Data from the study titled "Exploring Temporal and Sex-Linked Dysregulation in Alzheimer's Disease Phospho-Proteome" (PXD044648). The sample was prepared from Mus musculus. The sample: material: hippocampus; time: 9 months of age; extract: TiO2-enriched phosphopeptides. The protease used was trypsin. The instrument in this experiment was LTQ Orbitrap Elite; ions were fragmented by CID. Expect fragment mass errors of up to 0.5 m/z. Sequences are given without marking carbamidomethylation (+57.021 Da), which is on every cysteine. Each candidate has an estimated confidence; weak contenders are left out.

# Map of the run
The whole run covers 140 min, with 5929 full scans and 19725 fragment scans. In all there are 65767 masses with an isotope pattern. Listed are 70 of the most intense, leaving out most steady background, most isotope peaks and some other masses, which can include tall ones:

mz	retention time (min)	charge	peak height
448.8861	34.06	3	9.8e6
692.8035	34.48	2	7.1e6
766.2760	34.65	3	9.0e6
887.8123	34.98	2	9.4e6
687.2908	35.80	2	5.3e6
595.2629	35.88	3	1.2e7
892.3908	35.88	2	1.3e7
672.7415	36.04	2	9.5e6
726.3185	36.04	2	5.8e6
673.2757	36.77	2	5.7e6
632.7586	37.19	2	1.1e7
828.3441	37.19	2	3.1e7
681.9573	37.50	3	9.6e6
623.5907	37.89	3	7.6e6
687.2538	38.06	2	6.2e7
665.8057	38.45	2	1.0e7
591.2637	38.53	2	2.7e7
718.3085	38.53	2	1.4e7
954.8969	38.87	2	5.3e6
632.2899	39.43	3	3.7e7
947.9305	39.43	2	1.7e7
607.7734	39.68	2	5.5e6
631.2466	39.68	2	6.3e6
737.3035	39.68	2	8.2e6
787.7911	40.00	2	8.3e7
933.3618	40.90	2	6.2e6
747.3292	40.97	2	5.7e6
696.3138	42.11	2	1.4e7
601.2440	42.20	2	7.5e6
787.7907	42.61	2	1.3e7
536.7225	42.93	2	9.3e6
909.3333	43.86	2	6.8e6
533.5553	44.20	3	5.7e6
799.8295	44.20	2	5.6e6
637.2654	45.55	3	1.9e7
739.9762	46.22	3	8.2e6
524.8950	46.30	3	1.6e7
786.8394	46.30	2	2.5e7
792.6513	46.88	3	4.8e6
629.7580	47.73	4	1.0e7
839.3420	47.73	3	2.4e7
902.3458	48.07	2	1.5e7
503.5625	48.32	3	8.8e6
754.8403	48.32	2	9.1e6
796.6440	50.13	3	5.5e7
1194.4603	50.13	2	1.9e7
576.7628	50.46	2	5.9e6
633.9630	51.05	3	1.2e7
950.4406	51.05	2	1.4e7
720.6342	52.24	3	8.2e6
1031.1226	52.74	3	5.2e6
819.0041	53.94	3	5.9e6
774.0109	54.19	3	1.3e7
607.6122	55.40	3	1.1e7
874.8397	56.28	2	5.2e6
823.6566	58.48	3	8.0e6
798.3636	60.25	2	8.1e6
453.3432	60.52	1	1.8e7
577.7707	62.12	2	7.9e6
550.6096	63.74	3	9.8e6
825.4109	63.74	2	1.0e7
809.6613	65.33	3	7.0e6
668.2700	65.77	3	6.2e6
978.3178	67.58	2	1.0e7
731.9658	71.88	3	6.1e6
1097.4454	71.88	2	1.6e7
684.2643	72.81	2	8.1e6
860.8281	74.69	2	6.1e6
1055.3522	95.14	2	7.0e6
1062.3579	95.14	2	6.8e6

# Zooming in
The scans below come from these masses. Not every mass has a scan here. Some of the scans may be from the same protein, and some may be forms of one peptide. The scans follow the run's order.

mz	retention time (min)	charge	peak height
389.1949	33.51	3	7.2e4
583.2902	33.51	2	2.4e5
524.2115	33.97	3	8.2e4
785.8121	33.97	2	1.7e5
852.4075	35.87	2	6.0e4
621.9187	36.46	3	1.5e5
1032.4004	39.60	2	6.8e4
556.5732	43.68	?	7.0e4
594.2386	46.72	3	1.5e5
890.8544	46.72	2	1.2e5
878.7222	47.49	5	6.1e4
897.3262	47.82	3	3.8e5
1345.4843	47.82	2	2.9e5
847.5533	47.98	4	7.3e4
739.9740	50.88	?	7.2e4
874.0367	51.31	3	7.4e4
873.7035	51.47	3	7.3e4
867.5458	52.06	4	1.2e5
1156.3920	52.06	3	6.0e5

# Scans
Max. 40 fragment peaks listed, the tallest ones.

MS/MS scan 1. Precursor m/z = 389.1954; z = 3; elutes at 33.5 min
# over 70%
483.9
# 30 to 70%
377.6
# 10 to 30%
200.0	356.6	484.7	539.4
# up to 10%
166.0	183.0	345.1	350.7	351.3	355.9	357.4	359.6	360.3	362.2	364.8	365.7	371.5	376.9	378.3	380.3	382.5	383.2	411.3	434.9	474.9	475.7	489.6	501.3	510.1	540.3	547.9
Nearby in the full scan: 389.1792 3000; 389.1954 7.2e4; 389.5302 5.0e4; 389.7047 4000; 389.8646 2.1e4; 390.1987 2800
Fragment assignments: 345.1 -> y3 +PTK, 483.9 -> y8++, 547.9 -> y9++ +Q, 200.0 -> b2 +AQ, 434.9 -> y8-H3PO4++, 474.9 -> y8-H2O++, 356.6 -> prec-H3PO4+++
Putative peptide: AQGQIRS(ph)PTK
Reliability: 90%
From: Adenylyl cyclase-associated protein 2 (Cap2, Q9CYT6)

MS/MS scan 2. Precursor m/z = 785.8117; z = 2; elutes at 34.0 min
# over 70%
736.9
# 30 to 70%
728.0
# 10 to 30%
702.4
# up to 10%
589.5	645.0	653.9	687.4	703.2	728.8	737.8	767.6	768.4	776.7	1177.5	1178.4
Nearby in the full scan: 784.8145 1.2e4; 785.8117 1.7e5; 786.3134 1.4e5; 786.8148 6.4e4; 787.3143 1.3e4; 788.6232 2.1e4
Fragment assignments: 1177.5 -> y10, 653.9 -> y11++ +E, 645.0 -> y11-H2O++, 702.4 -> y12++ or y6-H2O, 736.9 -> prec-H3PO4++, 776.7 -> prec-H2O++, 1178.4 -> y10 iso1
Putative peptide: S(ph)PEAKEEEEEGEK
Reliability: 90%
From: Neurofilament medium polypeptide (Nefm, P08553)

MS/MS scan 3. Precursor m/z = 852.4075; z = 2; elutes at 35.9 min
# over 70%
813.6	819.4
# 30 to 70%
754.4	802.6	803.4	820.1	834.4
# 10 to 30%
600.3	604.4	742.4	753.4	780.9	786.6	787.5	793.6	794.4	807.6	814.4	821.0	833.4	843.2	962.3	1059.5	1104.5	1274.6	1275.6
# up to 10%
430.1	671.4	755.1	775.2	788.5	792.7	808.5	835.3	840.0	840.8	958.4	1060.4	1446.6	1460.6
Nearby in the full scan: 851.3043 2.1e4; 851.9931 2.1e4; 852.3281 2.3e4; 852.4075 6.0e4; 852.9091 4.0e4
Fragment assignments: 600.3 -> y6, 671.4 -> y7 +A, 742.4 -> y8 +A, 958.4 -> y10 +TD, 1059.5 -> y11 +T, 1274.6 -> y14 +GSA, 1446.6 -> y16 +GD, 430.1 -> b4, 962.3 -> b10, 1104.5 -> b12 +AA, 1460.6 -> b16, 843.2 -> prec-H2O++, 1060.4 -> y11 iso1, 1275.6 -> y14 iso1
Putative peptide: KEGDGSATTDAAPATSPK
Reliability: 99%
From: Neuromodulin (Gap43, P06837)

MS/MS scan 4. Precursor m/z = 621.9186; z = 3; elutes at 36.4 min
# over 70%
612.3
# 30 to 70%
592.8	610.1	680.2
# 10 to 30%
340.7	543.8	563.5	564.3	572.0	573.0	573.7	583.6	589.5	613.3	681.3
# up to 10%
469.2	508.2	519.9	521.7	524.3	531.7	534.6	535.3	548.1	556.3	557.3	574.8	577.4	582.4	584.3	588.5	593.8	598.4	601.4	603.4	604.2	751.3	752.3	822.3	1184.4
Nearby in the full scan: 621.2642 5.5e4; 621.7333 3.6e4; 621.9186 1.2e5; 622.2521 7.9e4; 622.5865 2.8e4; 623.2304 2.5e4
Fragment assignments: 680.2 -> y6, 340.7 -> y6++, 751.3 -> y7 +A, 822.3 -> y8 +A, 519.9 -> y10++ +TD, 521.7 -> b10++, 557.3 -> b11++ +A, 1184.4 -> b12 +A, 592.8 -> b12++, 582.4 -> y6-H3PO4, 556.3 -> b6-H3PO4, 508.2 -> b11-H3PO4++, 548.1 -> b11-H2O++, 543.8 -> b12-H3PO4++, 583.6 -> b12-H2O++ or y5, 589.5 -> prec-H3PO4+++, 681.3 -> y6 iso1, 752.3 -> y7 iso1
Putative peptide: KEGDGS(ph)ATTDAAPATS(ph)PK
Reliability: 50%
Alternatives: KEGDGSAT(ph)TDAAPATS(ph)PK (20%); KEGDGSATT(ph)DAAPATS(ph)PK (5%); another sequence or form (25%)
From: Neuromodulin (Gap43, P06837), if the peptide is right

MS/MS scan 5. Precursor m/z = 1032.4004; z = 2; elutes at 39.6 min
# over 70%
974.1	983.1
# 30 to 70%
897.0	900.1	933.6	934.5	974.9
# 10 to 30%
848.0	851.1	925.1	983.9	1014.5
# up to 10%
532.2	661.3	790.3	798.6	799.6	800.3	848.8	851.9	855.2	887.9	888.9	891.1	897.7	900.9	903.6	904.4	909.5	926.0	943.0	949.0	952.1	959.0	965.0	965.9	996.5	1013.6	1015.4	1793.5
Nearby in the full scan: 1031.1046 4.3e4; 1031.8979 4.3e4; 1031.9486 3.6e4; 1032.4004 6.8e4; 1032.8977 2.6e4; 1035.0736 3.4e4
Fragment assignments: 900.1 -> y7, 897.0 -> y15++, 996.5 -> b10, 848.0 -> y15-H3PO4++, 887.9 -> y15-H2O++, 799.6 -> y14-H3PO4++ or y13++, 983.1 -> prec-H3PO4++, 900.9 -> y7 iso1
Putative peptide: AAQPPTETAES(ph)S(ph)QAEEEK with an M+1 precursor
Reliability: 15%
Alternatives: AAQPPT(ph)ETAES(ph)SQAEEEK with an M+1 precursor (10%); AAQPPT(ph)ETAESS(ph)QAEEEK with an M+1 precursor (10%); AAQPPTET(ph)AES(ph)SQAEEEK with an M+1 precursor (10%); another sequence or form (55%)
From: Neuromodulin (Gap43, P06837), if the peptide is right

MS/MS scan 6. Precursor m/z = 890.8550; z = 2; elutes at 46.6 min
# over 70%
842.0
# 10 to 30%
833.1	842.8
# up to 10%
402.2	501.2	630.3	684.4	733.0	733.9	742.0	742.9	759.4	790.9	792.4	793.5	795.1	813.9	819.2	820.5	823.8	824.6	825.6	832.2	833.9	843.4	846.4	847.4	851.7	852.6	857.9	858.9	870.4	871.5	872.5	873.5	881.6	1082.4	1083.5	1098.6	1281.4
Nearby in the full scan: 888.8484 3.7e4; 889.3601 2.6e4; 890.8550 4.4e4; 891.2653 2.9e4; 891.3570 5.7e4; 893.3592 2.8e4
Fragment assignments: 402.2 -> y4, 1082.4 -> y10, 790.9 -> y14++, 684.4 -> y13-H3PO4++, 742.0 -> y14-H3PO4++, 846.4 -> y15-H2O++, 1281.4 -> b12-H3PO4, 842.0 -> prec-H3PO4++, 1083.5 -> y10 iso1
Putative peptide: AEDS(ph)SEGHEEEVLGGR
Reliability: 60%
Alternatives: AEDSS(ph)EGHEEEVLGGR (35%)
From: Receptor-type tyrosine-protein phosphatase-like N (Ptprn, Q60673)

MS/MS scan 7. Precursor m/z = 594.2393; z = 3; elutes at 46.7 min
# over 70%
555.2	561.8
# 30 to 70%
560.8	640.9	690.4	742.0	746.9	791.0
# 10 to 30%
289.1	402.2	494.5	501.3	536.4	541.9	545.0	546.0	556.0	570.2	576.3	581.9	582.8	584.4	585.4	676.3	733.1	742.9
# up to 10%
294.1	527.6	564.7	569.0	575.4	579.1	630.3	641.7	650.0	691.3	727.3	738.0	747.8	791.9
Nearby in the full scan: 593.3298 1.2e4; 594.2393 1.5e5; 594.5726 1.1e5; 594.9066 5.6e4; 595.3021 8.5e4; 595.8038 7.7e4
Fragment assignments: 289.1 -> y3 +GGR, 402.2 -> y4 +L, 501.3 -> y5 +V, 630.3 -> y6 +E, 541.9 -> y10++, 650.0 -> y12++ +SE, 791.0 -> y14++ +DS(ph), 570.2 -> b5, 576.3 -> b10++, 640.9 -> b11++ +E, 690.4 -> b12++ +V, 746.9 -> b13++ +L, 742.0 -> y14-H3PO4++, 561.8 -> prec-H3PO4+++
Putative peptide: AEDS(ph)SEGHEEEVLGGR
Reliability: 65%
Alternatives: AEDSS(ph)EGHEEEVLGGR (30%)
From: Receptor-type tyrosine-protein phosphatase-like N (Ptprn, Q60673)

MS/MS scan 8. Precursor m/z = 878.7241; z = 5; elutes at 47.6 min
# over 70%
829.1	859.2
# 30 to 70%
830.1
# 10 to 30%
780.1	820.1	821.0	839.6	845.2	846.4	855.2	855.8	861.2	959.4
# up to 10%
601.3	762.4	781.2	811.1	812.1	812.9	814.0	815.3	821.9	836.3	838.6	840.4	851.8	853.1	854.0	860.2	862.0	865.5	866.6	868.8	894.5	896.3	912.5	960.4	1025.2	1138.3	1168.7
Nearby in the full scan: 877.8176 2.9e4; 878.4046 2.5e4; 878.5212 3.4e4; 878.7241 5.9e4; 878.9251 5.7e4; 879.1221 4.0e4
Fragment assignments: 815.3 -> y7, 762.4 -> y13++, 859.2 -> prec-H3PO4^5
Putative peptide: EEEEEGEKEEEEEGQEEEEEEDEGVKS(ph)DQAEEGGS(ph)EK with an M+1 precursor
Reliability: 55%
Alternatives: another sequence or form (45%)
From: Neurofilament medium polypeptide (Nefm, P08553), if the peptide is right

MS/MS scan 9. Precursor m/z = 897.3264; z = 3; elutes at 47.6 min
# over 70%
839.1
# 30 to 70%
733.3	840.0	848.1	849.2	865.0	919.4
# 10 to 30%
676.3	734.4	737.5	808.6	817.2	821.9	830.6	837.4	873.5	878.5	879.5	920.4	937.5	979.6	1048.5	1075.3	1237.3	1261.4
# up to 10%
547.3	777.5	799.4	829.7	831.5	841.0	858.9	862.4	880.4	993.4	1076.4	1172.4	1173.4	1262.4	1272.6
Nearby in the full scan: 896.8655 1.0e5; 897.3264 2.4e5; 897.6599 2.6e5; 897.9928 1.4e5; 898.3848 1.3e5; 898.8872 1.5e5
Fragment assignments: 547.3 -> y5, 676.3 -> y6 +E, 733.3 -> y7 +G, 862.4 -> y8 +E, 919.4 -> y9 +G, 1048.5 -> y10 +E, 808.6 -> y15++, 937.5 -> y17++ +EE, 817.2 -> b7, 1075.3 -> b9 +EE, 1261.4 -> b11 +GE, 821.9 -> b14++ +T(ph)EA, 979.6 -> b17++ +EGE, 1172.4 -> b21++, 1237.3 -> b22++ +E, 1272.6 -> b23++ +A, 737.5 -> b13-H3PO4++, 777.5 -> b13-H2O++, 837.4 -> b15-H3PO4++, 865.0 -> prec-H3PO4+++, 734.4 -> y7 iso1, 920.4 -> y9 iso1, 1076.4 -> b9 iso1, 1262.4 -> b11 iso1
Putative peptide: DEGEQEEEEGET(ph)EAEGEGEEAEAK
Reliability: 90%
From: Neurofilament medium polypeptide (Nefm, P08553)

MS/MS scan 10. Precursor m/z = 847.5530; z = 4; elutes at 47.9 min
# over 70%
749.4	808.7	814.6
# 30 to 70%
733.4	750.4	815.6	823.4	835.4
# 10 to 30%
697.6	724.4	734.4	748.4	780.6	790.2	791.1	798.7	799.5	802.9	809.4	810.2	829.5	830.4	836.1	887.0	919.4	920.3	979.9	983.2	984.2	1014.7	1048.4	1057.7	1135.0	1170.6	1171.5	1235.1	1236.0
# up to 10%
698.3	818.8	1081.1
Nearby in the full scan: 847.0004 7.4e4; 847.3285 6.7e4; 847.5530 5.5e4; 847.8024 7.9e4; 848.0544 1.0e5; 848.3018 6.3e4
Fragment assignments: 733.4 -> y7, 919.4 -> y9 +GE, 1048.4 -> y10 +E, 808.7 -> y15++, 698.3 -> b6, 887.0 -> b15++, 979.9 -> b17++ +GE, 1135.0 -> b19++ +T(ph)E, 1170.6 -> b20++ +A, 1235.1 -> b21++ +E, 823.4 -> prec-H3PO4++++, 734.4 -> y7 iso1, 920.3 -> y9 iso1
Putative peptide: EGS(ph)SEKDEGEQEEEEGET(ph)EAEGEGEEAEAK
Reliability: 35%
Alternatives: EGSS(ph)EKDEGEQEEEEGET(ph)EAEGEGEEAEAK (35%); EGS(ph)S(ph)EKDEGEQEEEEGETEAEGEGEEAEAK (15%)
From: Neurofilament medium polypeptide (Nefm, P08553)

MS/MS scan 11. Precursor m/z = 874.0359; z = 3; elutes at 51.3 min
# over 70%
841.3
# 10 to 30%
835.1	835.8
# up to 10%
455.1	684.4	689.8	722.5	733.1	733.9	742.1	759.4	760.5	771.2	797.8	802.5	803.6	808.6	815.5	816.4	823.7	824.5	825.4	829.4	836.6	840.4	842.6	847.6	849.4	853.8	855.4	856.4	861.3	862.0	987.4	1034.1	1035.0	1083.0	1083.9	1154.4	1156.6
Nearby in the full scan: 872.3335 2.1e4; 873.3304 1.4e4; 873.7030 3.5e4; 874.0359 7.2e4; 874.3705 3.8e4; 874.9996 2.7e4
Fragment assignments: 855.4 -> y15++, 1083.0 -> y20++, 455.1 -> b4, 1034.1 -> y20-H3PO4++, 841.3 -> prec-H3PO4+++
Putative peptide: LPEN(deam)GGNRAEDSS(ph)EGHEEEVLGGR with an M+1 precursor
Reliability: 65%
Alternatives: another sequence or form (35%)
From: Receptor-type tyrosine-protein phosphatase-like N (Ptprn, Q60673), if the peptide is right

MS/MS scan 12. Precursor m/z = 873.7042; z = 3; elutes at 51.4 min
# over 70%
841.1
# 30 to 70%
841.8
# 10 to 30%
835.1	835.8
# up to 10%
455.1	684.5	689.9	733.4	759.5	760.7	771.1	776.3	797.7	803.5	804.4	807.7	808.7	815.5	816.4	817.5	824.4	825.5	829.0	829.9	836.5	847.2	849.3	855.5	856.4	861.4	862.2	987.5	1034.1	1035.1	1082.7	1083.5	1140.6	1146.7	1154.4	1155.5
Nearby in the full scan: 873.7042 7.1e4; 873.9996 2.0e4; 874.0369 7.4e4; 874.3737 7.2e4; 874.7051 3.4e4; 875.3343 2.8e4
Fragment assignments: 759.5 -> y7, 733.4 -> y13++, 855.5 -> y15++ +ED, 1140.6 -> y21++, 1034.1 -> y20-H3PO4++, 803.5 -> y23-H3PO4+++ or y22+++, 841.1 -> prec-H3PO4+++
Putative peptide: LPEN(deam)GGNRAEDSS(ph)EGHEEEVLGGR
Reliability: 70%
Alternatives: LPENGGN(deam)RAEDSS(ph)EGHEEEVLGGR (10%); another sequence or form (20%)
From: Receptor-type tyrosine-protein phosphatase-like N (Ptprn, Q60673), if the peptide is right

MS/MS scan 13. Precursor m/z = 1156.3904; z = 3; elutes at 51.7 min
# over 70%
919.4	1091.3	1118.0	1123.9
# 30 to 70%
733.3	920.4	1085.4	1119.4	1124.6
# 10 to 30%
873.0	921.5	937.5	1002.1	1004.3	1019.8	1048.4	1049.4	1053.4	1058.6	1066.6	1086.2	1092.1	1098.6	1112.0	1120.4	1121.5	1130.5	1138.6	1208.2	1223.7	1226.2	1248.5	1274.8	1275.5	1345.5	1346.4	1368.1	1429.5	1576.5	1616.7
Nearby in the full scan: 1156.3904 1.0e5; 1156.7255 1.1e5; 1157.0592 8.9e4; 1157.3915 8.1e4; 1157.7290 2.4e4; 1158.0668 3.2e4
Against scan 9, the neutral mass is about 777.19 Da heavier. The peaks in common include scan 9's y7, y9, y10 and y17++. Shifted by that mass, divided by the ion's charge: scan 9's b17++ to 1368.1 (b23++ here).
Fragment assignments: 733.3 -> y7, 919.4 -> y9 +GE, 1048.4 -> y10 +E, 1119.4 -> y11 +A, 1248.5 -> y12 +E, 1429.5 -> y13 +T(ph), 873.0 -> y16++ +EGE, 937.5 -> y17++ +E, 1002.1 -> y18++ +E, 1066.6 -> y19++ +E, 1130.5 -> y20++ +Q, 1223.7 -> y22++ +GE, 1345.5 -> y24++ +DE, 1208.2 -> b10, 1019.8 -> b17++, 1274.8 -> b21++, 1368.1 -> b23++ +GE, 1004.3 -> b8-H2O, 1226.2 -> b21-H3PO4++, 1616.7 -> b28-H2O++, 1576.5 -> b28-H3PO4++ or b13-H2O, 1123.9 -> prec-H3PO4+++, 920.4 -> y9 iso1, 1049.4 -> y10 iso1, 1120.4 -> y11 iso1
Putative peptide: EGS(ph)S(ph)EKDEGEQEEEEGET(ph)EAEGEGEEAEAK
Reliability: 75%
Alternatives: another sequence or form (25%)
From: Neurofilament medium polypeptide (Nefm, P08553), if the peptide is right

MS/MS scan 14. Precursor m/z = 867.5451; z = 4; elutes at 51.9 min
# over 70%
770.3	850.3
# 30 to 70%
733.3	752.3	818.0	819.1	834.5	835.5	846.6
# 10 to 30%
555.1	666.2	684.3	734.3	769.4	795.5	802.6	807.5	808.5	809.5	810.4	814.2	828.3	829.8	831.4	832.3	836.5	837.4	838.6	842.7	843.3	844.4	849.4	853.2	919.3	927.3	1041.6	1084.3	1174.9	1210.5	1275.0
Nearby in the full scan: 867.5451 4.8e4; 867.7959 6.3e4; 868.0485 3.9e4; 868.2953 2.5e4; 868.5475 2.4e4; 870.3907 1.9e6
Relative to scan 9, this peptide measures about 777.19 Da heavier. Shared peaks include that scan's y7, y9 and y15++. Moved by the same mass, divided by the ion's charge: scan 9's b14++ to 1210.5 (b20++ here).
Fragment assignments: 733.3 -> y7, 919.3 -> y9 +GE, 808.5 -> y15++, 1174.9 -> b19++, 1210.5 -> b20++ +A, 1275.0 -> b21++ +E, 684.3 -> b12-H3PO4++, 843.3 -> prec-H3PO4++++, 734.3 -> y7 iso1
Putative peptide: EGS(ph)S(ph)EKDEGEQEEEEGET(ph)EAEGEGEEAEAK
Reliability: 75%
Alternatives: another sequence or form (25%)
From: Neurofilament medium polypeptide (Nefm, P08553), if the peptide is right

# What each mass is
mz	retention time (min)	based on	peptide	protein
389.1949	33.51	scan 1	AQGQIRS(ph)PTK	Cap2
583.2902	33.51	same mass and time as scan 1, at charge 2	AQGQIRS(ph)PTK	Cap2
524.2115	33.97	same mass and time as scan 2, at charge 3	S(ph)PEAKEEEEEGEK	Nefm
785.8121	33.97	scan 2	S(ph)PEAKEEEEEGEK	Nefm
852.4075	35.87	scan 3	KEGDGSATTDAAPATSPK	Gap43
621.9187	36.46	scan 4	KEGDGS(ph)ATTDAAPATS(ph)PK (uncertain)	Gap43, if the peptide is right
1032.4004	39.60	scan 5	AAQPPTETAES(ph)S(ph)QAEEEK with an M+1 precursor (only a guess)	Gap43, if the peptide is right
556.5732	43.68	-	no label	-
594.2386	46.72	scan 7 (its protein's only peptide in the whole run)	AEDS(ph)SEGHEEEVLGGR (site uncertain)	Ptprn (rests on one peptide)
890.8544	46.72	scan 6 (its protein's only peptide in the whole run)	AEDS(ph)SEGHEEEVLGGR (site uncertain)	Ptprn (rests on one peptide)
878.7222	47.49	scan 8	EEEEEGEKEEEEEGQEEEEEEDEGVKS(ph)DQAEEGGS(ph)EK with an M+1 precursor (uncertain)	Nefm, if the peptide is right
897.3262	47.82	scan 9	DEGEQEEEEGET(ph)EAEGEGEEAEAK	Nefm
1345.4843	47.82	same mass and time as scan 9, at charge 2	DEGEQEEEEGET(ph)EAEGEGEEAEAK	Nefm
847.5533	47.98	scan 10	EGS(ph)SEKDEGEQEEEEGET(ph)EAEGEGEEAEAK (site uncertain)	Nefm
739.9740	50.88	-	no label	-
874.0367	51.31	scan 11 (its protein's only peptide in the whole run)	LPEN(deam)GGNRAEDSS(ph)EGHEEEVLGGR with an M+1 precursor (uncertain)	Ptprn, if the peptide is right (rests on one peptide)
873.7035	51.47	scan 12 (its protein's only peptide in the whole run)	LPEN(deam)GGNRAEDSS(ph)EGHEEEVLGGR (uncertain)	Ptprn, if the peptide is right (rests on one peptide)
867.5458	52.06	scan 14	EGS(ph)S(ph)EKDEGEQEEEEGET(ph)EAEGEGEEAEAK (uncertain)	Nefm, if the peptide is right
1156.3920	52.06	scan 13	EGS(ph)S(ph)EKDEGEQEEEEGET(ph)EAEGEGEEAEAK (uncertain)	Nefm, if the peptide is right

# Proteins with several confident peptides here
- Scans 2, 9 and 10: 3 peptides of Neurofilament medium polypeptide (Nefm, P08553). These scans cover residues 506-518 and 548-577 of its 848 residues. Scans 8, 13 and 14 may belong here too.